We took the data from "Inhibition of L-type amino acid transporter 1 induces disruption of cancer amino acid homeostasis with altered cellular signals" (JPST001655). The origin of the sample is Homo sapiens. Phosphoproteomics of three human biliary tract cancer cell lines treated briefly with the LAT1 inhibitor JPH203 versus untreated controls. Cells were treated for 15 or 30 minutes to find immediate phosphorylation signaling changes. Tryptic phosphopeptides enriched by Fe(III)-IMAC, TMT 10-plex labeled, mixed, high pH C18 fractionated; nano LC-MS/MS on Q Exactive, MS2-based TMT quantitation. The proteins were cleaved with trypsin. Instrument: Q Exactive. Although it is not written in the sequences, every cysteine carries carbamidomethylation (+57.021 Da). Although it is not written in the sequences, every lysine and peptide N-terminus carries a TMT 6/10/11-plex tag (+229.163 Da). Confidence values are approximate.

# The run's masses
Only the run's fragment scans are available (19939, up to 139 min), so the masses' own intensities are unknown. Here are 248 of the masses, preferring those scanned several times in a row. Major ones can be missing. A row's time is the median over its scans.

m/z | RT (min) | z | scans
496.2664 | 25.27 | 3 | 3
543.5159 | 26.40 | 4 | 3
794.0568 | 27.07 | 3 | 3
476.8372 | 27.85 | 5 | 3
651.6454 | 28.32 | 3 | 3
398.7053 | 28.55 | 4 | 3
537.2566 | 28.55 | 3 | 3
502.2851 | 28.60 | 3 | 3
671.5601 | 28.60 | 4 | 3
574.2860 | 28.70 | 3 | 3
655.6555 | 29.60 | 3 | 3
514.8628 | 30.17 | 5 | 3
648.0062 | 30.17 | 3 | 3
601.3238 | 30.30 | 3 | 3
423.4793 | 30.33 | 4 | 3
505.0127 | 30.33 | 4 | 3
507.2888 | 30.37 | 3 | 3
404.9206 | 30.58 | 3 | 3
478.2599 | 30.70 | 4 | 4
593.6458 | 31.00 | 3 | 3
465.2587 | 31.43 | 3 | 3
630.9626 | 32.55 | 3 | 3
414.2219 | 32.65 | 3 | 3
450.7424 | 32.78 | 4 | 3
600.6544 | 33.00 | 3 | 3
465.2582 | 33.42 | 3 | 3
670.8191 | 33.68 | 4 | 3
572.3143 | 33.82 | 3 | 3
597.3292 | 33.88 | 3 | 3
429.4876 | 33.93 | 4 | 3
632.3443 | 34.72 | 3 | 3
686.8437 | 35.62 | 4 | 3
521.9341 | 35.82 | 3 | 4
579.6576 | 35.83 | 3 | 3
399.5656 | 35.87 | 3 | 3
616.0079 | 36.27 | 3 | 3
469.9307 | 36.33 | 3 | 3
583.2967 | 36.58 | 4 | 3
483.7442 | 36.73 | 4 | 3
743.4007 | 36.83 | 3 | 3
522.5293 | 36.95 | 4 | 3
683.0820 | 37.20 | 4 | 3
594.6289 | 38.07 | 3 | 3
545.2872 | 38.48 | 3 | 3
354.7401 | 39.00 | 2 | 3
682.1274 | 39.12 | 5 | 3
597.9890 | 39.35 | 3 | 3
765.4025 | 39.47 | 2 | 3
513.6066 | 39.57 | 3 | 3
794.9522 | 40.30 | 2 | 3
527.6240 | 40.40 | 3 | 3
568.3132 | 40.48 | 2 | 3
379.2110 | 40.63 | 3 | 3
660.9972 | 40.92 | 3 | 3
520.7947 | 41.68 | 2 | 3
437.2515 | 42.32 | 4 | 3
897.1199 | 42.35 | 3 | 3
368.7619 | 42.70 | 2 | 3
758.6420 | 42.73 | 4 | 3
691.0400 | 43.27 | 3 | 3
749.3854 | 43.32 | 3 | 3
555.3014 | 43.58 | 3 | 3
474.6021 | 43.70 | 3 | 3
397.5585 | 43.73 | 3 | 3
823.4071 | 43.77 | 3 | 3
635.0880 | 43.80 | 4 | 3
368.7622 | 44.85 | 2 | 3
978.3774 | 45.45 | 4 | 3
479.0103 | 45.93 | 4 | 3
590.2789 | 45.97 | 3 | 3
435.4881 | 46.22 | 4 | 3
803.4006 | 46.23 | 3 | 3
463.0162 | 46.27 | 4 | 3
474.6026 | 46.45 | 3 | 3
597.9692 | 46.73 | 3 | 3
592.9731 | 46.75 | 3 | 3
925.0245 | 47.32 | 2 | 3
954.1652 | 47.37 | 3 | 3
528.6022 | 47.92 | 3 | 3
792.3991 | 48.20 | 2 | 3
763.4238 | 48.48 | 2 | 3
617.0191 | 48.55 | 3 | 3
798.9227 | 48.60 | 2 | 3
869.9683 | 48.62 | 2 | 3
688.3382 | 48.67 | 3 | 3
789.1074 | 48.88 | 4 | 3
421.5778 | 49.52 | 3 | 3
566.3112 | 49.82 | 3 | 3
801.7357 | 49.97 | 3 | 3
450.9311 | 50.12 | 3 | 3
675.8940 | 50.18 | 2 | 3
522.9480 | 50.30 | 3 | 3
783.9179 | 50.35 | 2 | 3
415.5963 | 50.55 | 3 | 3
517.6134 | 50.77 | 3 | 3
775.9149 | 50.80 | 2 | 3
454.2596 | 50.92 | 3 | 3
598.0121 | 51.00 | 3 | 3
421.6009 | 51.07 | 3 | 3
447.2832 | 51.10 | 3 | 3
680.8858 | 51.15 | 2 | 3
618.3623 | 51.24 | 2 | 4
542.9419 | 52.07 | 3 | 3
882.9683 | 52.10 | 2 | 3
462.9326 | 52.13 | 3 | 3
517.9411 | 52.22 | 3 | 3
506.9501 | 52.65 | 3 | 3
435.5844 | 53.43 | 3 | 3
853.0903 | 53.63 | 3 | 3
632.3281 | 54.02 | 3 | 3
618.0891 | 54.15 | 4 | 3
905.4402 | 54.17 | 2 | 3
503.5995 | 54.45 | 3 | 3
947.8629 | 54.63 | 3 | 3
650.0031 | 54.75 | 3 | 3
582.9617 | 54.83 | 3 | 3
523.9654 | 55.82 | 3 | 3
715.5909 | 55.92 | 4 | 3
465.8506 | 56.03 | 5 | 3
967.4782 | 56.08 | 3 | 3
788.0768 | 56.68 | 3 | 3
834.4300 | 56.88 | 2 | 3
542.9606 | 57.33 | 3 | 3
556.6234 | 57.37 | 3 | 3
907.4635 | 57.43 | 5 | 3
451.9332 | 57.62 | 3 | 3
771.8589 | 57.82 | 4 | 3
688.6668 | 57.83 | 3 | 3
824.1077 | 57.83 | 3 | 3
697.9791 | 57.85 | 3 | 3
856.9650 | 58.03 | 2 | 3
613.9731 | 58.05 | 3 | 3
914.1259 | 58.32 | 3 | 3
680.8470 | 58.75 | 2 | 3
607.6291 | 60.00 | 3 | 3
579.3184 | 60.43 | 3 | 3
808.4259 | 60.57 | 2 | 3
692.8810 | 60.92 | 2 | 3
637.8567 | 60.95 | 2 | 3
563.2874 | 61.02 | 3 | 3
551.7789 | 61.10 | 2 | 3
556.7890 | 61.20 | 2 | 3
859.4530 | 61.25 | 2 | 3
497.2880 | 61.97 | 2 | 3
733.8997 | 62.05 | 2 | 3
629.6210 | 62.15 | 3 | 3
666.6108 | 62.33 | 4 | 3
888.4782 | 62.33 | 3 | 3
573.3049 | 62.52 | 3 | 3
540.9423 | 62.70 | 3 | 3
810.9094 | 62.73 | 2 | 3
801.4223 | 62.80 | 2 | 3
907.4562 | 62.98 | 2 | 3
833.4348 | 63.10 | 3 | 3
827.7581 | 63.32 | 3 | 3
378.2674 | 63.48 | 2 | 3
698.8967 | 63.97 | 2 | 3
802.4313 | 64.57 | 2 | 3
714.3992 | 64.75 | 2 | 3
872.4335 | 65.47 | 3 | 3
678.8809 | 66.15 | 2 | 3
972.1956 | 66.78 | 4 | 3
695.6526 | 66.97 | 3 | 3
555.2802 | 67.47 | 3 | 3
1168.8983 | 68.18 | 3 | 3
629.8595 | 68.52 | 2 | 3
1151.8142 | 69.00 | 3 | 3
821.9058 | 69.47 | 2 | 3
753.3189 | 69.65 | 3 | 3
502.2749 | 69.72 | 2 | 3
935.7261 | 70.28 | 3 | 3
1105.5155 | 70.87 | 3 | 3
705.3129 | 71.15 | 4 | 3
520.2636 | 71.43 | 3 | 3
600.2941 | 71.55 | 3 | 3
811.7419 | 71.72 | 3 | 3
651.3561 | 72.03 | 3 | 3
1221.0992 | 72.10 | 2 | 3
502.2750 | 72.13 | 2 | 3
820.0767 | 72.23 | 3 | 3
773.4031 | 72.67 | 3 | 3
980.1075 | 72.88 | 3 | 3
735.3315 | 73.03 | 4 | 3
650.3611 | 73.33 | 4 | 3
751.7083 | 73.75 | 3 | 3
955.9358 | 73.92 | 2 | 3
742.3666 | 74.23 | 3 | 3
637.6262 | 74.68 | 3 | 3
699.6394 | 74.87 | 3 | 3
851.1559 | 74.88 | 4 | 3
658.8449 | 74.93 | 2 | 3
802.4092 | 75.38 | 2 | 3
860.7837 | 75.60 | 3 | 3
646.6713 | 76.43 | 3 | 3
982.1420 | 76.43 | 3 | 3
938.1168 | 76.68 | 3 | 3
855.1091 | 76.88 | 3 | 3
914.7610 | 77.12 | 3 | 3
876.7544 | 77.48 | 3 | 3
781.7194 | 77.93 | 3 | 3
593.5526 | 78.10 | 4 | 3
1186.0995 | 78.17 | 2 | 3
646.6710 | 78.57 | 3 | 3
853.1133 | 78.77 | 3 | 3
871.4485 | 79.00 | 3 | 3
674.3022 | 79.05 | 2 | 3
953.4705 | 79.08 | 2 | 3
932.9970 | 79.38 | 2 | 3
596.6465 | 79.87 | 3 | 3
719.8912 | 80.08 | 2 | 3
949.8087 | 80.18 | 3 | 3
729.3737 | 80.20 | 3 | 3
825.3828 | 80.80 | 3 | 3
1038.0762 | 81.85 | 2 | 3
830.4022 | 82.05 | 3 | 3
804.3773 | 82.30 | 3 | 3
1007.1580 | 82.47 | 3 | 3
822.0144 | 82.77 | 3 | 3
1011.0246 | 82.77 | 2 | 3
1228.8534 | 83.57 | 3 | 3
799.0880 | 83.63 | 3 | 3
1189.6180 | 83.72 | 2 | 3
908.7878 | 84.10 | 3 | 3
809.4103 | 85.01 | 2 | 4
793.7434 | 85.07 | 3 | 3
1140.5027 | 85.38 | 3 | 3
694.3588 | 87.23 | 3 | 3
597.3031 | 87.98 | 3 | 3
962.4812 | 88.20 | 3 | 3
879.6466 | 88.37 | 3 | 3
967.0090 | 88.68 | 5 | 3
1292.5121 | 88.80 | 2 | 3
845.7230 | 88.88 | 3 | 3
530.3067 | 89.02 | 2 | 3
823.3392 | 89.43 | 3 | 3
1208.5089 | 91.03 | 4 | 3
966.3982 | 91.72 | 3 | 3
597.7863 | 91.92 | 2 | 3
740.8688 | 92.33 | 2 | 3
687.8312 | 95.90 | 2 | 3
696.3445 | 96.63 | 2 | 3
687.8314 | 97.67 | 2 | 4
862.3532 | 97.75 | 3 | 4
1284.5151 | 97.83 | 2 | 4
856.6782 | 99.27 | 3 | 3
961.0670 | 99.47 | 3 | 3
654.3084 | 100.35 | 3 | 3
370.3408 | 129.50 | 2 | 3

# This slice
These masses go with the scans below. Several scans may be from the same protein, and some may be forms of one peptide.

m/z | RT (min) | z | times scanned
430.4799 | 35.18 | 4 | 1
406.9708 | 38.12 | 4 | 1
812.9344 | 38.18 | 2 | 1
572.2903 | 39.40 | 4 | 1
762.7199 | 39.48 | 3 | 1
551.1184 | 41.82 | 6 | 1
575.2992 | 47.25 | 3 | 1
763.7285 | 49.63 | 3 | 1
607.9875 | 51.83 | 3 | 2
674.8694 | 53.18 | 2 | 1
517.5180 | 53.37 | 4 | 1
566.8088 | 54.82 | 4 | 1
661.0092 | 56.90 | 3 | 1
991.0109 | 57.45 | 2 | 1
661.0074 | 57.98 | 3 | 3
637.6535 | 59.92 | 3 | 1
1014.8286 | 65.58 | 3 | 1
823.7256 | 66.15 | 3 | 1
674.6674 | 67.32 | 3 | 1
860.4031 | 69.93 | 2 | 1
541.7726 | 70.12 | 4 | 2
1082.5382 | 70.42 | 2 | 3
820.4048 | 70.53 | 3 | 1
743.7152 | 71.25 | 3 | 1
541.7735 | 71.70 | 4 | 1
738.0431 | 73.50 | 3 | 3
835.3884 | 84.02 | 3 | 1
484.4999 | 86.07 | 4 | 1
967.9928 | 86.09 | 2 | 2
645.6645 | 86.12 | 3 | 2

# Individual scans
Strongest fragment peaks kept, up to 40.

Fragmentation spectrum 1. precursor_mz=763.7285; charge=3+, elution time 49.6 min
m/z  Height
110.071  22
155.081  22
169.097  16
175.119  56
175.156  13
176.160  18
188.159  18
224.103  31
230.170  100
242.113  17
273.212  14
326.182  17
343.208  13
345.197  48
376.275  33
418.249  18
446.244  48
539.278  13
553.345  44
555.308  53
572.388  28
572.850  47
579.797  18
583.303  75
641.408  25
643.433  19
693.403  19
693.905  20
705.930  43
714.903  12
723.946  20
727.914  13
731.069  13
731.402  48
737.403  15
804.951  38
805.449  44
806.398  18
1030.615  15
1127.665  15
Explained peaks: 110.071 is imm(H), 155.081 is PG internal, 169.097 is PA internal, 175.119 is y1, 224.103 is PGS-H2O internal, 230.170 is whole tag, 242.113 is PGS internal, 326.182 is y3-NH3, 343.208 is y3, 345.197 is b1, 418.249 is a2, 446.244 is b2, 553.345 is y5, 555.308 is a3, 572.850 is y11++, 583.303 is b3, 693.403 is y14++, 693.905 is y14++ M+1, 727.914 is y15-H3PO4++, 731.069 is p-H3PO4+++, 804.951 is y17-H3PO4++, 805.449 is y17-H3PO4++ M+1, 806.398 is b6-H3PO4, 1030.615 is y10-NH3, 1127.665 is y11-NH3
ID: DTHPGS[+79.9663]PGSPGPALRPLPAR - 85%; DTHPGSPGS[+79.9663]PGPALRPLPAR - 5%
The fragments leave the site open.
From: Zinc finger protein 444 (ZNF444, Q8N0Y2)

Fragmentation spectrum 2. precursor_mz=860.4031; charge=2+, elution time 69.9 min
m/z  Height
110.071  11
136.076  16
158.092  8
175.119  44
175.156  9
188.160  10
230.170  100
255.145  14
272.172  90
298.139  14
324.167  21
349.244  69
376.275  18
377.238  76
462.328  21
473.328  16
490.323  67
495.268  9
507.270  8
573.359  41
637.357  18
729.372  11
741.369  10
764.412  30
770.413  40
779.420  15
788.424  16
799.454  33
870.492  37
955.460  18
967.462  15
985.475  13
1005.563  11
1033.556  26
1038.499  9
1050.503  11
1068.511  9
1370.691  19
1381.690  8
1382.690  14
Explained peaks: 136.076 is imm(Y), 158.092 is y1-NH3, 175.119 is y1, 230.170 is whole tag, 255.145 is y2-NH3, 272.172 is y2, 298.139 is PEA internal, 349.244 is a1, 377.238 is b1, 462.328 is a2, 490.323 is b2, 573.359 is b3-CH4SO, 637.357 is b3, 799.454 is b5-CH4SO, 870.492 is b6-CH4SO, 985.475 is y9-H3PO4, 1033.556 is b7-CH4SO
ID: FLM[+15.9949]PEAYPSS[+79.9663]PR - 80%; FLM[+15.9949]PEAYPS[+79.9663]SPR - 10%
The fragments leave the site open.
From: Signal-induced proliferation-associated 1-like protein 1 (SIPA1L1, O43166)

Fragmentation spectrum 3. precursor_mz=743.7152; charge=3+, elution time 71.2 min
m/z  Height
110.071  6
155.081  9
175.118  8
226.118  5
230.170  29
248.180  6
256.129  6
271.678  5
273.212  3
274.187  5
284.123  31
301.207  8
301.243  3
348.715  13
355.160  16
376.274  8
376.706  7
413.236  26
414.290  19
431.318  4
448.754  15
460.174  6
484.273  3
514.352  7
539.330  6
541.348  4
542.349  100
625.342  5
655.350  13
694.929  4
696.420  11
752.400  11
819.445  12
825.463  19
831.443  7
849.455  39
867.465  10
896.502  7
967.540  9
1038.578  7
Explained peaks: no ion series assigned
ID: no peptide assigned

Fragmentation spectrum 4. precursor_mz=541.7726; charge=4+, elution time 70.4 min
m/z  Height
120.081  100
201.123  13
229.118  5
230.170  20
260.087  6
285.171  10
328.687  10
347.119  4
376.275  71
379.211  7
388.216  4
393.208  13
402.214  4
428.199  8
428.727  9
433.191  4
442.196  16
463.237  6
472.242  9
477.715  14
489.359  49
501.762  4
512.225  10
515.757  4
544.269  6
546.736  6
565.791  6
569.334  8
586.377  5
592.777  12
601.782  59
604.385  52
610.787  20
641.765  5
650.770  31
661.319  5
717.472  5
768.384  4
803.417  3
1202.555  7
Explained peaks: 120.081 is imm(F), 201.123 is LD-CO internal, 229.118 is LD internal, 230.170 is whole tag, 260.087 is SGD internal, 285.171 is b3-H3PO4++, 328.687 is b4-H3PO4++, 347.119 is SSGD internal, 376.275 is y1, 393.208 is b5-H3PO4++, 428.727 is b6-H3PO4++, 433.191 is b5-H2O++, 442.196 is b5++, 472.242 is b7-H3PO4++, 477.715 is b6++, 489.359 is y2, 512.225 is b7-H2O++, 515.757 is b8-H3PO4++, 544.269 is b9-H3PO4++, 569.334 is b3-H3PO4, 586.377 is y3-H2O, 601.782 is b10-H3PO4++, 604.385 is y3, 641.765 is b10-H2O++, 650.770 is b10++, 717.472 is y4, 1202.555 is b10-H3PO4
ID: RNS[+79.9663]SEASSGDFLDLK - 95%; RNSS[+79.9663]EASSGDFLDLK - 5%
The fragments leave the site open.
From: Jupiter microtubule associated homolog 1 (JPT1, Q9UK76)

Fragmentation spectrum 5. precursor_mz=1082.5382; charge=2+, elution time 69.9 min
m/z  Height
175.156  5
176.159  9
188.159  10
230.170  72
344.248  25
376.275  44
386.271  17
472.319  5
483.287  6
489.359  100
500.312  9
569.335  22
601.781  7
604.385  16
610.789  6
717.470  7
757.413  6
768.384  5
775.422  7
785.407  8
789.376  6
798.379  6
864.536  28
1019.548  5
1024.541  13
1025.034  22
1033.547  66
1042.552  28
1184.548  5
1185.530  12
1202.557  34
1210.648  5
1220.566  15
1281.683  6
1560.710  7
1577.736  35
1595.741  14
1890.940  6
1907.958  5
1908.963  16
Same neutral mass as scan 4, in a different charge state. Shared peaks include that scan's y1, y2, y3 and y4.
Explained peaks: 230.170 is whole tag, 376.275 is y1, 386.271 is b1, 472.319 is a2, 483.287 is b2-NH3, 489.359 is y2, 500.312 is b2, 569.335 is b3-H3PO4, 601.781 is b10-H3PO4++, 604.385 is y3, 717.470 is y4, 785.407 is b5-H3PO4, 789.376 is b13-H3PO4++, 864.536 is y5, 1033.547 is p-H3PO4++, 1202.557 is b10-H3PO4, 1210.648 is y9, 1281.683 is y10, 1577.736 is b13-H3PO4
ID: RNS[+79.9663]SEASSGDFLDLK - 99%
From: Jupiter microtubule associated homolog 1 (JPT1, Q9UK76)

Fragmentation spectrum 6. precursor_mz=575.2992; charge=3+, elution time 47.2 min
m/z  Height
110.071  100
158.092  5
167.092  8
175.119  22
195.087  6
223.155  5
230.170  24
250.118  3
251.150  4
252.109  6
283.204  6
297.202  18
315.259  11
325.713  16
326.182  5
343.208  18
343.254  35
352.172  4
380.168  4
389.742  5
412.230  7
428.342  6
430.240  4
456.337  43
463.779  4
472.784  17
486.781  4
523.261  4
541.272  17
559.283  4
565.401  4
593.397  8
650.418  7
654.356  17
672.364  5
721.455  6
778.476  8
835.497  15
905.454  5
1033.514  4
Explained peaks: 110.071 is imm(H), 158.092 is y1-NH3, 167.092 is HG-CO internal, 175.119 is y1, 195.087 is HG internal, 223.155 is LH-CO internal, 230.170 is whole tag, 251.150 is LH internal, 252.109 is GGH internal, 297.202 is b3++, 315.259 is a1, 325.713 is b4++, 326.182 is y3-NH3, 343.208 is y3, 343.254 is b1, 389.742 is b6++, 412.230 is y4-H3PO4, 428.342 is a2, 456.337 is b2, 486.781 is b8++, 541.272 is y5-H3PO4, 565.401 is a3, 593.397 is b3, 650.418 is b4, 654.356 is y6-H3PO4, 721.455 is b5, 778.476 is b6, 835.497 is b7, 905.454 is y9-H3PO4, 1033.514 is y11-H3PO4
ID: LLHGAGGHLES[+79.9663]PAR - 99%
From: Fanconi anemia core complex-associated protein 20 (FAAP20, Q6NZ36)

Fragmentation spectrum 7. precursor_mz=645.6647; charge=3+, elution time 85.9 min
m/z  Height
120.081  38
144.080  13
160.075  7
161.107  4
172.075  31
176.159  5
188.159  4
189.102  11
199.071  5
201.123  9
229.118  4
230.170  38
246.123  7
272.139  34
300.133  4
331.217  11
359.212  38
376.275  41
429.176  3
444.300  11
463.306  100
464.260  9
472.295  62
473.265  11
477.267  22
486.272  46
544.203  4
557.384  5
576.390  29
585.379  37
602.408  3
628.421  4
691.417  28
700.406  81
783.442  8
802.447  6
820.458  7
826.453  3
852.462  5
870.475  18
Explained peaks: 120.081 is imm(F), 201.123 is LS internal, 229.118 is LD internal, 230.170 is whole tag, 331.217 is a1, 359.212 is b1, 376.275 is y1, 444.300 is a2, 463.306 is y2, 472.295 is b2, 557.384 is a3, 576.390 is y3, 585.379 is b3, 691.417 is y4, 700.406 is b4, 783.442 is b5-H2O, 802.447 is y5-H2O, 820.458 is y5, 870.475 is b6-H3PO4
ID: ELLDTS[+79.9663]FEDLSK - 55%; ELLDT[+79.9663]SFEDLSK - 45%
The fragments leave the site open.
From: Ribonuclease P protein subunit p38 (RPP38, P78345)

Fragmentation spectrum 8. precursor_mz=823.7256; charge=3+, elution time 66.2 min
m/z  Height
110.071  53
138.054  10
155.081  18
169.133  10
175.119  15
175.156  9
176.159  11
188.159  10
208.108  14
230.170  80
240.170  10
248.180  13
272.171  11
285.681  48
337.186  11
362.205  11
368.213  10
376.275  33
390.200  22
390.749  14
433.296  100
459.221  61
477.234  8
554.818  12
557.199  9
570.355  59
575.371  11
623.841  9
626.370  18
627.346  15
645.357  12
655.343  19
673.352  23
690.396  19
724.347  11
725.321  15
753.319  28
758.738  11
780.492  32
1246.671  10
Explained peaks: 110.071 is imm(H), 155.081 is PG internal, 230.170 is whole tag, 285.681 is y3++, 362.205 is a1, 376.275 is y1, 390.200 is b1, 390.749 is y5++, 433.296 is y2, 459.221 is b2-H3PO4, 554.818 is y9++, 557.199 is b2, 570.355 is y3, 655.343 is b4-H3PO4, 725.321 is a4, 753.319 is b4, 780.492 is y5
ID: CS[+79.9663]PVPGLSSS[+79.9663]PSGSPLHGK - 40%; CS[+79.9663]PVPGLS[+79.9663]SSPSGSPLHGK - 20%; CS[+79.9663]PVPGLSS[+79.9663]SPSGSPLHGK - 20%; CS[+79.9663]PVPGLSSSPSGS[+79.9663]PLHGK - 10%
The fragments leave the site open.
From: BCAS3 microtubule associated cell migration factor (BCAS3, Q9H6U6)

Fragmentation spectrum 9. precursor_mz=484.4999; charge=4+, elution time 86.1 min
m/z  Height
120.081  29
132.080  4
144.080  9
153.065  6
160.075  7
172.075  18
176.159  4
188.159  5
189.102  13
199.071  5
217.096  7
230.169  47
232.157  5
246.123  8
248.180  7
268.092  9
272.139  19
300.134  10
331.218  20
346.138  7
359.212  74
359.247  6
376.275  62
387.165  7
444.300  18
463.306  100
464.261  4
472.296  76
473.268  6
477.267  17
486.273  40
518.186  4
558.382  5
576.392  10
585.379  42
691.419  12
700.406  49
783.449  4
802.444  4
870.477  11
Explained peaks: 120.081 is imm(F), 230.169 is whole tag, 232.157 is y2++, 331.218 is a1, 359.212 is b1, 359.247 is y1-NH3, 376.275 is y1, 444.300 is a2, 463.306 is y2, 472.296 is b2, 558.382 is y3-H2O, 576.392 is y3, 585.379 is b3, 691.419 is y4, 700.406 is b4, 783.449 is b5-H2O, 802.444 is y5-H2O, 870.477 is b6-H3PO4
ID: ELLDTS[+79.9663]FEDLSK - 75%; ELLDT[+79.9663]SFEDLSK - 25%
The fragments leave the site open.
From: Ribonuclease P protein subunit p38 (RPP38, P78345)

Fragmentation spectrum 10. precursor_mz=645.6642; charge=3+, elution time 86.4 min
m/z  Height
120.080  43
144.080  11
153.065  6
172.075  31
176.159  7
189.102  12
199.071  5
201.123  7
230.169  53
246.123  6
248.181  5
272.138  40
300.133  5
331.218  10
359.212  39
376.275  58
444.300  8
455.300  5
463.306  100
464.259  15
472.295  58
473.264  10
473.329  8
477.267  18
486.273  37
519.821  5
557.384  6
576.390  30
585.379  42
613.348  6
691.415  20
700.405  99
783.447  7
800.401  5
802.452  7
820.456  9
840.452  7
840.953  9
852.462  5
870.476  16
Explained peaks: 120.080 is imm(F), 201.123 is LS internal, 230.169 is whole tag, 331.218 is a1, 359.212 is b1, 376.275 is y1, 444.300 is a2, 463.306 is y2, 472.295 is b2, 557.384 is a3, 576.390 is y3, 585.379 is b3, 691.415 is y4, 700.405 is b4, 783.447 is b5-H2O, 802.452 is y5-H2O, 820.456 is y5, 870.476 is b6-H3PO4
ID: ELLDTS[+79.9663]FEDLSK - 55%; ELLDT[+79.9663]SFEDLSK - 45%
The fragments leave the site open.
From: Ribonuclease P protein subunit p38 (RPP38, P78345)

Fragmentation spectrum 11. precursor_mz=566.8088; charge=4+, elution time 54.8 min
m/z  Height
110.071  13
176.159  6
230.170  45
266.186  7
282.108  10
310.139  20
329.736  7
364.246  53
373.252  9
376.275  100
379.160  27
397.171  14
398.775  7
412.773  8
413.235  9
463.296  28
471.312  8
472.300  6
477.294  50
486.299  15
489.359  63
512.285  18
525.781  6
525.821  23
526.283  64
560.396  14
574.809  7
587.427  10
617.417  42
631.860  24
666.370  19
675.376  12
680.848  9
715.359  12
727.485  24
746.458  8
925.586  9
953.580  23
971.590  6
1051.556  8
Explained peaks: 230.170 is whole tag, 310.139 is PPD internal, 329.736 is b2++, 364.246 is b3-H3PO4++, 376.275 is y1, 397.171 is PPDS internal, 412.773 is b4-H3PO4++, 413.235 is b3++, 477.294 is b5-H3PO4++, 489.359 is y2, 525.821 is b6-H3PO4++, 526.283 is b5++, 560.396 is y3, 574.809 is b6++, 587.427 is b1, 617.417 is y4, 631.860 is b8-H3PO4++, 675.376 is b9-H3PO4++, 680.848 is b8++, 715.359 is b9-H2O++, 727.485 is b3-H3PO4, 746.458 is y5, 953.580 is b5-H3PO4, 1051.556 is b5
ID: KAS[+79.9663]PEPPDSAEGALK - 99%
From: Probable E3 ubiquitin-protein ligase IRF2BPL (IRF2BPL, Q9H1B7)

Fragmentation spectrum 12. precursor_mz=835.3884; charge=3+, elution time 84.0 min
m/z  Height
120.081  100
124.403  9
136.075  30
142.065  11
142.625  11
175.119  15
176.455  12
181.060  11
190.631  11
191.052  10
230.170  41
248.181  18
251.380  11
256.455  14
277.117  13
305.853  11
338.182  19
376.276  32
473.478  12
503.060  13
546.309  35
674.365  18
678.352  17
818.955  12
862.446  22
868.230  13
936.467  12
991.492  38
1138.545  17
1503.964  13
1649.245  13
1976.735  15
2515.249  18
Explained peaks: 120.081 is imm(F), 136.075 is imm(Y), 175.119 is y1, 230.170 is whole tag, 277.117 is EF internal, 338.182 is y2, 546.309 is b3, 674.365 is b4, 678.352 is y6-H3PO4, 862.446 is b6, 991.492 is b7, 1138.545 is b8
ID: TTNQSTEFLSFQDAS[+79.9663]SLYR - 50%; TTNQSTEFLSFQDASS[+79.9663]LYR - 40%
The fragments leave the site open.
From: SLIT and NTRK-like protein 6 (SLITRK6, Q9H5Y7)

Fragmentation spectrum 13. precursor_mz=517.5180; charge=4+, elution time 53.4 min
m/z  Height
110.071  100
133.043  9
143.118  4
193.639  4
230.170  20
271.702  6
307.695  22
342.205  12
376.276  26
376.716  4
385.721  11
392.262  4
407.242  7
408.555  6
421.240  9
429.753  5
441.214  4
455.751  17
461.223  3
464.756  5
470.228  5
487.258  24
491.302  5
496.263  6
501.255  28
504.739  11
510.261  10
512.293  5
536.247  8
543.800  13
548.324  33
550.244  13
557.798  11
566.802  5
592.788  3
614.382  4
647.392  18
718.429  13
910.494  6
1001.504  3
Explained peaks: 110.071 is imm(H), 133.043 is imm(C(cam)), 193.639 is b1++, 230.170 is whole tag, 307.695 is b3++, 342.205 is b4-H3PO4++, 376.276 is y1, 385.721 is b5-H3PO4++, 421.240 is b6-H3PO4++, 461.223 is b6-H2O++, 470.228 is b6++, 491.302 is y2, 501.255 is b7-H3PO4++, 548.324 is y3, 550.244 is b7++, 557.798 is b8-H3PO4++, 614.382 is b3, 647.392 is y4, 718.429 is y5, 1001.504 is b7-H3PO4
ID: RLDS[+79.9663]SACLHAVGDK - 90%; RLDSS[+79.9663]ACLHAVGDK - 5%
The fragments leave the site open.
From: Glutamine--fructose-6-phosphate aminotransferase [isomerizing] 2 (GFPT2, O94808)

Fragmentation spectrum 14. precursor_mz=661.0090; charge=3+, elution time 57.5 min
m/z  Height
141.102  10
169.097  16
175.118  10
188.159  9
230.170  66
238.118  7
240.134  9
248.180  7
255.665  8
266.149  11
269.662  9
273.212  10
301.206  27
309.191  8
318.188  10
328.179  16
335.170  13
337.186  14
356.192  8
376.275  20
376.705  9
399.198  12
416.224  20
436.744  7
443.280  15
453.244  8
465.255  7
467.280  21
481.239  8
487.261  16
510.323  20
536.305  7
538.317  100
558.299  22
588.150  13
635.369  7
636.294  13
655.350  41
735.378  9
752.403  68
Explained peaks: 141.102 is AP-CO internal, 169.097 is AP internal, 175.118 is y1, 230.170 is whole tag, 240.134 is PAA internal, 266.149 is APP internal, 273.212 is a1, 301.206 is b1, 328.179 is y7++, 337.186 is PPAA internal, 376.705 is y8++, 399.198 is y4-NH3, 416.224 is y4, 467.280 is b3-H3PO4, 481.239 is PPGTGA internal, 487.261 is y5, 538.317 is b4-H3PO4, 558.299 is y6, 635.369 is b5-H3PO4, 636.294 is b4, 655.350 is y7, 735.378 is y8-NH3, 752.403 is y8
ID: APS[+79.9663]APPGTGALPPAAPSGR - 99%
From: Probable E3 ubiquitin-protein ligase IRF2BPL (IRF2BPL, Q9H1B7)

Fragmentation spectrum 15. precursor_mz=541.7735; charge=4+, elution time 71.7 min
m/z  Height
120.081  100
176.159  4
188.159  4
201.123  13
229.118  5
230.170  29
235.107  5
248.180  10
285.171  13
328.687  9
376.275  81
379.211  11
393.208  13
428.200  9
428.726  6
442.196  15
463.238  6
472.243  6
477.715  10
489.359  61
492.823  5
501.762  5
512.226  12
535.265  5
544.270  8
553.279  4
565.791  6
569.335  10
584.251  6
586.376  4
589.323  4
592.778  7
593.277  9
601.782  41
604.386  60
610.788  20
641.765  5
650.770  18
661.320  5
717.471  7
Same neutral mass as scan 5, in a different charge state, but 2 min later. Recurring here: that scan's y1, y2, y3 and y4.
Explained peaks: 120.081 is imm(F), 201.123 is LD-CO internal, 229.118 is LD internal, 230.170 is whole tag, 285.171 is b3-H3PO4++, 328.687 is b4-H3PO4++, 376.275 is y1, 393.208 is b5-H3PO4++, 428.726 is b6-H3PO4++, 442.196 is b5++, 472.243 is b7-H3PO4++, 477.715 is b6++, 489.359 is y2, 512.226 is b7-H2O++, 544.270 is b9-H3PO4++, 569.335 is b3-H3PO4, 584.251 is b9-H2O++, 586.376 is y3-H2O, 601.782 is b10-H3PO4++, 604.386 is y3, 641.765 is b10-H2O++, 650.770 is b10++, 717.471 is y4
ID: RNS[+79.9663]SEASSGDFLDLK - 95%
From: Jupiter microtubule associated homolog 1 (JPT1, Q9UK76)

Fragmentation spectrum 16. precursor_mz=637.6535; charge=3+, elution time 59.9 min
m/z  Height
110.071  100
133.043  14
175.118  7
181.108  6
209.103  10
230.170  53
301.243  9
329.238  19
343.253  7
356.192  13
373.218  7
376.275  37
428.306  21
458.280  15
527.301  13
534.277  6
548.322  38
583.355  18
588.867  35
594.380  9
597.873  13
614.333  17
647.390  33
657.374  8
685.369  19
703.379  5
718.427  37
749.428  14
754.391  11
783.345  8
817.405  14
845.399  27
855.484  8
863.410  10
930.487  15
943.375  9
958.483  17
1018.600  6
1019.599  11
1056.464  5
Compared with scan 13, this peptide measures about 156.10 Da lighter. Shared peaks include that scan's y1, y3, y4 and y5. Shifted by that mass: scan 13's b3 to 458.280 (b2 here).
Explained peaks: 110.071 is imm(H), 133.043 is imm(C(cam)), 181.108 is HA-CO internal, 209.103 is HA internal, 230.170 is whole tag, 343.253 is b1, 376.275 is y1, 458.280 is b2, 527.301 is b3-H3PO4, 548.322 is y3, 614.333 is b4-H3PO4, 647.390 is y4, 685.369 is b5-H3PO4, 718.427 is y5, 783.345 is b5, 845.399 is b6-H3PO4, 855.484 is y6, 943.375 is b6, 958.483 is b7-H3PO4, 1056.464 is b7
ID: LDS[+79.9663]SACLHAVGDK - 85%; LDSS[+79.9663]ACLHAVGDK - 15%
The fragments leave the site open.
From: Glutamine--fructose-6-phosphate aminotransferase [isomerizing] 2 (GFPT2, O94808)

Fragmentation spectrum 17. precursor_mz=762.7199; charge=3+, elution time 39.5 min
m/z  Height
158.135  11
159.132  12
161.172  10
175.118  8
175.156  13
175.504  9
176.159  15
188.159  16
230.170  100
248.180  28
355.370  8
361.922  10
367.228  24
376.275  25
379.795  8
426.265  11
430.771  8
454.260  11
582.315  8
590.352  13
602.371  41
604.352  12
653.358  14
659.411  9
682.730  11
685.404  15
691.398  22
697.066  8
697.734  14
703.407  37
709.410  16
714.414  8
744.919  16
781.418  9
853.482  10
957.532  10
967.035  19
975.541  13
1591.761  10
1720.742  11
Explained peaks: 230.170 is whole tag, 367.228 is b1, 376.275 is y1, 426.265 is a2, 454.260 is b2, 582.315 is b3, 602.371 is y3, 604.352 is b7-H3PO4++, 653.358 is b4, 685.404 is y4-H3PO4, 703.407 is b9-H3PO4++, 781.418 is b5
ID: HSQAQS[+79.9663]KPTT[+79.9663]PEK - 80%; HSQAQSKPT[+79.9663]T[+79.9663]PEK - 10%; HSQAQS[+79.9663]KPT[+79.9663]TPEK - 5%
The fragments leave the site open.
From: Brefeldin A-inhibited guanine nucleotide-exchange protein 2 (ARFGEF2, Q9Y6D5)

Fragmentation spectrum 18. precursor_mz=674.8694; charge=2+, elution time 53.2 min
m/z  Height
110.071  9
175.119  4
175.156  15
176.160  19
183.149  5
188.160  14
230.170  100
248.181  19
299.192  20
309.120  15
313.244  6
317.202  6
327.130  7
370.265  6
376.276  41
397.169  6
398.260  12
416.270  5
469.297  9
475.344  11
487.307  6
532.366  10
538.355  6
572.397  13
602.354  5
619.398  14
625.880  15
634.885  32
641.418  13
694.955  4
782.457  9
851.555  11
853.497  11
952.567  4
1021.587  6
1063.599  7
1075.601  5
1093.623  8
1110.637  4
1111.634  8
Explained peaks: 230.170 is whole tag, 376.276 is y1, 397.169 is b1, 398.260 is b2-H3PO4, 469.297 is b3-H3PO4, 475.344 is y2, 532.366 is y3, 619.398 is y4, 625.880 is p-H3PO4++, 782.457 is y5, 853.497 is y6, 952.567 is y7
ID: S[+79.9663]VAYSGVK - 99%
From: Plasma membrane calcium-transporting ATPase 1 (ATP2B1, P20020)

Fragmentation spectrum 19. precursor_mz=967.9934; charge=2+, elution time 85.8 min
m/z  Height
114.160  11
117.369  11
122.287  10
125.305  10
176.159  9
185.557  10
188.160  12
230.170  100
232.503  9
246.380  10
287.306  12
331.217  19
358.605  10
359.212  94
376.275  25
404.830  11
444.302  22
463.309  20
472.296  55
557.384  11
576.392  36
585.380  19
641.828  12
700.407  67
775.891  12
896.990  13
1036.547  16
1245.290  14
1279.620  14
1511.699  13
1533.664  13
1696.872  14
Explained peaks: 230.170 is whole tag, 331.217 is a1, 359.212 is b1, 376.275 is y1, 444.302 is a2, 463.309 is y2, 472.296 is b2, 557.384 is a3, 576.392 is y3, 585.380 is b3, 700.407 is b4, 1036.547 is y7-H3PO4
ID: ELLDTS[+79.9663]FEDLSK - 90%; ELLDT[+79.9663]SFEDLSK - 5%
The fragments leave the site open.
From: Ribonuclease P protein subunit p38 (RPP38, P78345)

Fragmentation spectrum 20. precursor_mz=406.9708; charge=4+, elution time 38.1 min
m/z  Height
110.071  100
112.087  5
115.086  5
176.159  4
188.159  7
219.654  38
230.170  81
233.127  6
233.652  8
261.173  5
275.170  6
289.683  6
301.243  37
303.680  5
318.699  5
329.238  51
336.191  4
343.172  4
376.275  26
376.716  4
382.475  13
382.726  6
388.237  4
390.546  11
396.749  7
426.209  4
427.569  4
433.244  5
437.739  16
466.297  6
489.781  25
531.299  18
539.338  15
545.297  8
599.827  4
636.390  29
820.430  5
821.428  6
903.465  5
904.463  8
Explained peaks: 110.071 is imm(H), 112.087 is imm(R-NH3), 230.170 is whole tag, 233.652 is b2++, 275.170 is b3-H3PO4++, 301.243 is a1, 303.680 is b4-H3PO4++, 318.699 is y3++, 329.238 is b1, 343.172 is GER internal, 376.275 is y1, 382.475 is p-H3PO4++++, 382.726 is p-H3PO4++++ M+1, 388.237 is y4-NH3++, 396.749 is y4++, 466.297 is b2, 489.781 is y6++, 531.299 is y7-H3PO4++, 539.338 is y2, 599.827 is y8-H3PO4++, 636.390 is y3
ID: VHT[+79.9663]GERPYK - 99%
From: Zinc finger protein 219 (ZNF219, Q9P2Y4) (or a close relative)

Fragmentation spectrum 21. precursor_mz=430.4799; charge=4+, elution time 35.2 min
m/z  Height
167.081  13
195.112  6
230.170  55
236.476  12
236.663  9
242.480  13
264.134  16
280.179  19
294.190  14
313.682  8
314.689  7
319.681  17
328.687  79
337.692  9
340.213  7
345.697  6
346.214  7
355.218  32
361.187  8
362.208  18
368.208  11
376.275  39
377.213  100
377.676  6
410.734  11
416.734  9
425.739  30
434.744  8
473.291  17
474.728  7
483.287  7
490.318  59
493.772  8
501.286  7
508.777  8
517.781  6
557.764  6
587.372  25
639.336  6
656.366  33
Explained peaks: 195.112 is PP internal, 230.170 is whole tag, 294.190 is y3++, 328.687 is b4-H3PO4++, 376.275 is y1, 377.213 is b5-H3PO4++, 377.676 is b4++, 425.739 is b6-H3PO4++, 473.291 is y2-NH3, 474.728 is b6++, 483.287 is y7++, 490.318 is y2, 517.781 is b8-H3PO4++, 557.764 is b8-H2O++, 587.372 is y3, 656.366 is b4-H3PO4
ID: RNSS[+79.9663]PPPSPNK - 85%; RNS[+79.9663]SPPPSPNK - 15%
The fragments leave the site open.
From: Plasma membrane calcium-transporting ATPase 1 (ATP2B1, P20020)

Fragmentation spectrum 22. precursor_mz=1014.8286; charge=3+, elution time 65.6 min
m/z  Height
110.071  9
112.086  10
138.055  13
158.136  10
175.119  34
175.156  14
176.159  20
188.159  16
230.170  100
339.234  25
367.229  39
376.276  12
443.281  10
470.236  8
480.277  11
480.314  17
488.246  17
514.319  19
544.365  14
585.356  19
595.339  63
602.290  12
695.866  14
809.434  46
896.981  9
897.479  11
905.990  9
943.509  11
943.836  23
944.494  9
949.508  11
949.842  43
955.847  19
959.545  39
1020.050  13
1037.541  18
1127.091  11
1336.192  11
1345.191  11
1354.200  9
Explained peaks: 110.071 is imm(H), 112.086 is imm(R-NH3), 175.119 is y1, 230.170 is whole tag, 339.234 is a1, 367.229 is b1, 470.236 is y4-H2O, 480.277 is y6++, 480.314 is b2, 488.246 is y4, 595.339 is b3, 602.290 is y5, 695.866 is b10-H3PO4++, 809.434 is b5, 959.545 is y6, 1037.541 is b7
ID: HLDVDLDRQS[+79.9663]LSS[+79.9663]IDKNPSER - 55%; HLDVDLDRQS[+79.9663]LS[+79.9663]SIDKNPSER - 40%
The fragments leave the site open.
From: Brefeldin A-inhibited guanine nucleotide-exchange protein 2 (ARFGEF2, Q9Y6D5)

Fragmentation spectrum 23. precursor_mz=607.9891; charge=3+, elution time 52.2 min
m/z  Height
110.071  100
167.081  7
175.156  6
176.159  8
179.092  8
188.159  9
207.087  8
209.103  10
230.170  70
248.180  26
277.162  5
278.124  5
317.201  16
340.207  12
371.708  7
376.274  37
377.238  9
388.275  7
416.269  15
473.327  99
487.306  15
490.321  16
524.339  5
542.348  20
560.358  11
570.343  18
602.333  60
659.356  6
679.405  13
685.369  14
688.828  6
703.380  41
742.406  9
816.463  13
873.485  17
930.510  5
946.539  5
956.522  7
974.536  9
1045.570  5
Explained peaks: 110.071 is imm(H), 209.103 is AH internal, 230.170 is whole tag, 317.201 is b1, 340.207 is y4-H3PO4++, 376.274 is y1, 388.275 is a2, 416.269 is b2, 473.327 is y2, 487.306 is b3, 542.348 is y3-H3PO4, 602.333 is b4, 679.405 is y4-H3PO4, 685.369 is b5-H2O, 703.380 is b5, 816.463 is b6, 873.485 is b7, 946.539 is a8, 956.522 is b8-H2O, 974.536 is b8, 1045.570 is b9
ID: SVADTLGTAHS[+79.9663]PK - 99%
From: Probable E3 ubiquitin-protein ligase IRF2BPL (IRF2BPL, Q9H1B7)

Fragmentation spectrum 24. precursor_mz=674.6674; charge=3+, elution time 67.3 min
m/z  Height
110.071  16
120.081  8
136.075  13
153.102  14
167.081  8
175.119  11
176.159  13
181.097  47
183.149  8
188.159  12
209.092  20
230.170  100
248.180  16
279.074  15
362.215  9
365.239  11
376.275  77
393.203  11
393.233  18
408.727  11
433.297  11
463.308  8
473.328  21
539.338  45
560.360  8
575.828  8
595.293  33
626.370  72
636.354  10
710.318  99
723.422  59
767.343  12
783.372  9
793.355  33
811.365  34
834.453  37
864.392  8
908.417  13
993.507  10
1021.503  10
Explained peaks: 136.075 is imm(Y), 230.170 is whole tag, 279.074 is PT[+79.9663] internal, 362.215 is y4++, 365.239 is a1, 376.275 is y1, 393.233 is b1, 539.338 is y2, 595.293 is b3, 626.370 is y3, 710.318 is b4, 723.422 is y4, 783.372 is a5, 793.355 is b5-H2O, 811.365 is b5, 908.417 is b6, 993.507 is a7, 1021.503 is b7
ID: YSDDTPLPT[+79.9663]PSYK - 99%
From: Pre-mRNA-splicing factor ATP-dependent RNA helicase PRP16 (DHX38, Q92620)

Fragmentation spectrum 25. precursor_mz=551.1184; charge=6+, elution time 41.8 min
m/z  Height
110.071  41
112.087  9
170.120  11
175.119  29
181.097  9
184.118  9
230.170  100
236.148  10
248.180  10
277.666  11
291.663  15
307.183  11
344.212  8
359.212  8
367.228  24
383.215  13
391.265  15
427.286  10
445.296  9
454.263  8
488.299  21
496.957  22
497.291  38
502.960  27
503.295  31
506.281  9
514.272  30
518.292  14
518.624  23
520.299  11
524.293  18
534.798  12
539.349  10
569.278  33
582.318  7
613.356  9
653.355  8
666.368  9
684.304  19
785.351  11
Explained peaks: 110.071 is imm(H), 112.087 is imm(R-NH3), 175.119 is y1, 184.118 is b1++, 230.170 is whole tag, 291.663 is b3++, 367.228 is b1, 383.215 is y3, 454.263 is b2, 569.278 is y5, 582.318 is b3, 613.356 is b7++, 653.355 is b4, 684.304 is y6, 785.351 is y7
ID: HSQAQSKPT[+79.9663]TPEKTDLTN[+0.9840]GEHAR - 80%; anything else - 20%
From: Brefeldin A-inhibited guanine nucleotide-exchange protein 2 (ARFGEF2, Q9Y6D5), if the peptide is right

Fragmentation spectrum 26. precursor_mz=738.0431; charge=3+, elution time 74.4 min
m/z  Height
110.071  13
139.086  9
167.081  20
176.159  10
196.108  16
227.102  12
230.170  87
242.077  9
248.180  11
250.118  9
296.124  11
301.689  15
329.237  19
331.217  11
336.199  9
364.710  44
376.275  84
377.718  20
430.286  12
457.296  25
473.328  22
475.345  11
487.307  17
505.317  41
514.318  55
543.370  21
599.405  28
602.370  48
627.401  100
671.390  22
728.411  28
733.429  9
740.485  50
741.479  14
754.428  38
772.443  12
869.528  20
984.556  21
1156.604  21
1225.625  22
Explained peaks: 230.170 is whole tag, 376.275 is y1, 457.296 is b2, 475.345 is y2, 599.405 is a4, 627.401 is b4, 740.485 is b5, 869.528 is b6, 984.556 is b7, 1156.604 is b9
ID: INLGLEDDGVADES[+79.9663]VK - 95%
From: Centrosomal protein of 97 kDa (CEP97, Q8IW35)

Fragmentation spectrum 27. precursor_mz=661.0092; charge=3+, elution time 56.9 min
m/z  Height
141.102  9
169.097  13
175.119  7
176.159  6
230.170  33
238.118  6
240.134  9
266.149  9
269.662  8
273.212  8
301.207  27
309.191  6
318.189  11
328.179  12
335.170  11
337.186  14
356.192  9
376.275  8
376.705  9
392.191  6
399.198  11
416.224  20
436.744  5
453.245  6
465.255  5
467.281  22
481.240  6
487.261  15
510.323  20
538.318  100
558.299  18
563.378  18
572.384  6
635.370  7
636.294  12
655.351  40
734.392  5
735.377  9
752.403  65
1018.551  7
The same precursor as scan 14. Shared peaks include that scan's y1, y4, y5, y6, y7, y7++, y8 and y8++.
Explained peaks: 141.102 is AP-CO internal, 169.097 is AP internal, 175.119 is y1, 230.170 is whole tag, 240.134 is PAA internal, 266.149 is APP internal, 273.212 is a1, 301.207 is b1, 328.179 is y7++, 337.186 is PPAA internal, 376.705 is y8++, 399.198 is y4-NH3, 416.224 is y4, 467.281 is b3-H3PO4, 481.240 is PPGTGA internal, 487.261 is y5, 538.318 is b4-H3PO4, 558.299 is y6, 635.370 is b5-H3PO4, 636.294 is b4, 655.351 is y7, 734.392 is y8-H2O, 735.377 is y8-NH3, 752.403 is y8, 1018.551 is b10-H3PO4
ID: APS[+79.9663]APPGTGALPPAAPSGR - 99%
From: Probable E3 ubiquitin-protein ligase IRF2BPL (IRF2BPL, Q9H1B7)

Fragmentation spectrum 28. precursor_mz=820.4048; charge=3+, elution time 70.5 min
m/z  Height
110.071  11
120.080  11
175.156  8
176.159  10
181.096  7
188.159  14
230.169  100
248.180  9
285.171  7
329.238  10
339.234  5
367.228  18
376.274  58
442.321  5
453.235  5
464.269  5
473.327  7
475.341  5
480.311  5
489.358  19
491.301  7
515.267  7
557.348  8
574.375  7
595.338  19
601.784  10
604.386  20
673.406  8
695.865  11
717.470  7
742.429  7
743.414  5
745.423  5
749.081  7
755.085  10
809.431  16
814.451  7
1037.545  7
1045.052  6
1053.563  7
Explained peaks: 110.071 is imm(H), 230.169 is whole tag, 339.234 is a1, 367.228 is b1, 376.274 is y1, 480.311 is b2, 491.301 is y2, 595.338 is b3, 604.386 is y3, 673.406 is y4-H3PO4, 695.865 is b10-H3PO4++, 809.431 is b5, 1037.545 is b7
ID: HLDVDLDRQS[+79.9663]LSS[+79.9663]IDK - 80%; HLDVDLDRQSLS[+79.9663]S[+79.9663]IDK - 10%; HLDVDLDRQS[+79.9663]LS[+79.9663]SIDK - 5%
The fragments leave the site open.
From: Brefeldin A-inhibited guanine nucleotide-exchange protein 2 (ARFGEF2, Q9Y6D5)

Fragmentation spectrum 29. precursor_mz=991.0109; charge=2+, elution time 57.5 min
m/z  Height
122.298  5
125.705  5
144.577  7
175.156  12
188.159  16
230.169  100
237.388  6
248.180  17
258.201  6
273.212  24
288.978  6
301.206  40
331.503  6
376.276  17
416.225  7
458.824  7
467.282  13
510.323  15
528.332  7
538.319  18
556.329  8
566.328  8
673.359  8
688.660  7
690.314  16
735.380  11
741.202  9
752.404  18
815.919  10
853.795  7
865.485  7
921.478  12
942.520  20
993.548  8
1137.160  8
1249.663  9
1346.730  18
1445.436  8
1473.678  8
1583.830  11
Same neutral mass as scan 27, in a different charge state. The peaks in common include that scan's b1, y4 and y8.
Explained peaks: 230.169 is whole tag, 273.212 is a1, 301.206 is b1, 416.225 is y4, 467.282 is b3-H3PO4, 538.319 is b4-H3PO4, 673.359 is y15++, 735.380 is y8-NH3, 752.404 is y8, 865.485 is y9, 993.548 is y11
ID: APS[+79.9663]APPGTGALPPAAPSGR - 70%; APSAPPGT[+79.9663]GALPPAAPSGR - 20%
The fragments leave the site open.
From: Probable E3 ubiquitin-protein ligase IRF2BPL (IRF2BPL, Q9H1B7)

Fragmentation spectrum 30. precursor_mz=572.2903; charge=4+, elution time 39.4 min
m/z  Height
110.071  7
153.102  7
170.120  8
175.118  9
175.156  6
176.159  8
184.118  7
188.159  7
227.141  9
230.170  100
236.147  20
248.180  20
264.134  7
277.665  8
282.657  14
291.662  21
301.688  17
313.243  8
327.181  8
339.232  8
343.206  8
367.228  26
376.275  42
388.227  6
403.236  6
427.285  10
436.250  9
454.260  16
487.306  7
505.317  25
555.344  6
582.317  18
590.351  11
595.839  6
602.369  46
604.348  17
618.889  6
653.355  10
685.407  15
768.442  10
Explained peaks: 110.071 is imm(H), 184.118 is b1++, 230.170 is whole tag, 282.657 is b3-H2O++, 291.662 is b3++, 301.688 is y3++, 327.181 is b4++, 339.232 is a1, 343.206 is y4-H3PO4++, 367.228 is b1, 376.275 is y1, 436.250 is b2-H2O, 454.260 is b2, 487.306 is y2-H2O, 505.317 is y2, 582.317 is b3, 602.369 is y3, 604.348 is b7-H3PO4++, 653.355 is b4, 685.407 is y4-H3PO4
ID: HSQAQS[+79.9663]KPTT[+79.9663]PEK - 95%
From: Brefeldin A-inhibited guanine nucleotide-exchange protein 2 (ARFGEF2, Q9Y6D5)

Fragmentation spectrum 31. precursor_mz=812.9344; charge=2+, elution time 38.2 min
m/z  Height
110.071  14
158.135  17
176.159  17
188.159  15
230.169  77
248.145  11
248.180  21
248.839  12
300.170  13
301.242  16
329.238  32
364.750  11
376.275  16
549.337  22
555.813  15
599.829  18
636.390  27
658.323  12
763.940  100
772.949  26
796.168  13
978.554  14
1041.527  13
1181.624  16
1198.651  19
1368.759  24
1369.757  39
Same neutral mass as scan 20, at another charge and at about the same time. The peaks in common include scan 20's b1, y1 and y3.
Explained peaks: 110.071 is imm(H), 230.169 is whole tag, 301.242 is a1, 329.238 is b1, 376.275 is y1, 549.337 is b3-H3PO4, 599.829 is y8-H3PO4++, 636.390 is y3, 763.940 is p-H3PO4++, 978.554 is y6, 1198.651 is y8-H3PO4
ID: VHT[+79.9663]GERPYK - 99%
From: Zinc finger protein 219 (ZNF219, Q9P2Y4) (or a close relative)

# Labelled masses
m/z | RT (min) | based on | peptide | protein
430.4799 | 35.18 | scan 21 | RNSS[+79.9663]PPPSPNK (site uncertain) | ATP2B1
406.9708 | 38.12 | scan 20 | VHT[+79.9663]GERPYK | ZNF219 (or a close relative)
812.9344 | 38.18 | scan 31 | VHT[+79.9663]GERPYK | ZNF219 (or a close relative)
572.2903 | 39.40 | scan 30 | HSQAQS[+79.9663]KPTT[+79.9663]PEK | ARFGEF2
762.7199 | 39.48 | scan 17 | HSQAQS[+79.9663]KPTT[+79.9663]PEK (site uncertain) | ARFGEF2
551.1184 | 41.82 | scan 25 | HSQAQSKPT[+79.9663]TPEKTDLTN[+0.9840]GEHAR (uncertain) | ARFGEF2, if the peptide is right
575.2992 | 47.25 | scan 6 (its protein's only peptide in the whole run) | LLHGAGGHLES[+79.9663]PAR | FAAP20 (rests on one peptide)
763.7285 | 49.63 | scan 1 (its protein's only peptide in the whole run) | DTHPGS[+79.9663]PGSPGPALRPLPAR (site uncertain) | ZNF444 (rests on one peptide)
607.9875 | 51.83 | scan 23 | SVADTLGTAHS[+79.9663]PK | IRF2BPL
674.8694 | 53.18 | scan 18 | S[+79.9663]VAYSGVK | ATP2B1
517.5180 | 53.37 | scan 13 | RLDS[+79.9663]SACLHAVGDK (site uncertain) | GFPT2
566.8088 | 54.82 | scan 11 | KAS[+79.9663]PEPPDSAEGALK | IRF2BPL
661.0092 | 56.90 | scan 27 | APS[+79.9663]APPGTGALPPAAPSGR | IRF2BPL
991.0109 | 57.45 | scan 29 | APS[+79.9663]APPGTGALPPAAPSGR (site uncertain) | IRF2BPL
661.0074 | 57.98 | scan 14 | APS[+79.9663]APPGTGALPPAAPSGR | IRF2BPL
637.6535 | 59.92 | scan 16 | LDS[+79.9663]SACLHAVGDK (site uncertain) | GFPT2
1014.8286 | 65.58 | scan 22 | HLDVDLDRQS[+79.9663]LSS[+79.9663]IDKNPSER (site uncertain) | ARFGEF2
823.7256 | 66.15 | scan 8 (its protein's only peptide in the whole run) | CS[+79.9663]PVPGLSSS[+79.9663]PSGSPLHGK (site uncertain) | BCAS3 (rests on one peptide)
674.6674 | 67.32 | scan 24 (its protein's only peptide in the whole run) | YSDDTPLPT[+79.9663]PSYK | DHX38 (rests on one peptide)
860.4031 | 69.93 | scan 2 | FLM[+15.9949]PEAYPSS[+79.9663]PR (site uncertain) | SIPA1L1
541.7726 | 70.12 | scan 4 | RNS[+79.9663]SEASSGDFLDLK (site uncertain) | JPT1
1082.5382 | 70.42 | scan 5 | RNS[+79.9663]SEASSGDFLDLK | JPT1
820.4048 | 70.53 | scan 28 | HLDVDLDRQS[+79.9663]LSS[+79.9663]IDK (site uncertain) | ARFGEF2
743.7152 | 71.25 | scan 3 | unlabelled | -
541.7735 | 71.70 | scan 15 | RNS[+79.9663]SEASSGDFLDLK | JPT1
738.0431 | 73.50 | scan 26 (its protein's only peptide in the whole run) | INLGLEDDGVADES[+79.9663]VK | CEP97 (rests on one peptide)
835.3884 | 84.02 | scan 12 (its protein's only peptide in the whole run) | TTNQSTEFLSFQDAS[+79.9663]SLYR (site uncertain) | SLITRK6 (rests on one peptide)
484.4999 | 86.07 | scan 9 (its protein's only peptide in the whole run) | ELLDTS[+79.9663]FEDLSK (site uncertain) | RPP38 (rests on one peptide)
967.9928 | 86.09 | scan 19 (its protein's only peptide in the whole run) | ELLDTS[+79.9663]FEDLSK (site uncertain) | RPP38 (rests on one peptide)
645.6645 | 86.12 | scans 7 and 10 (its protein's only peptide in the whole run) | ELLDTS[+79.9663]FEDLSK (site uncertain) | RPP38 (rests on one peptide)

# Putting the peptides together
- Scans 11, 14, 23, 27 and 29: 3 peptides of Probable E3 ubiquitin-protein ligase IRF2BPL (IRF2BPL, Q9H1B7). These scans cover residues 517-535, 545-559 and 629-641 of its 796 residues.
- Scans 13 and 16: 2 peptides of Glutamine--fructose-6-phosphate aminotransferase [isomerizing] 2 (GFPT2, O94808). These scans cover residues 241-254 of its 682 residues.
- Scans 17, 22, 28 and 30: 3 peptides of Brefeldin A-inhibited guanine nucleotide-exchange protein 2 (ARFGEF2, Q9Y6D5). These scans cover residues 235-247 and 1502-1522 of its 1785 residues. Scan 25 may belong here too.
- Scans 18 and 21: 2 peptides of Plasma membrane calcium-transporting ATPase 1 (ATP2B1, P20020). These scans cover residues 8-15 and 1175-1185 of its 1220 residues.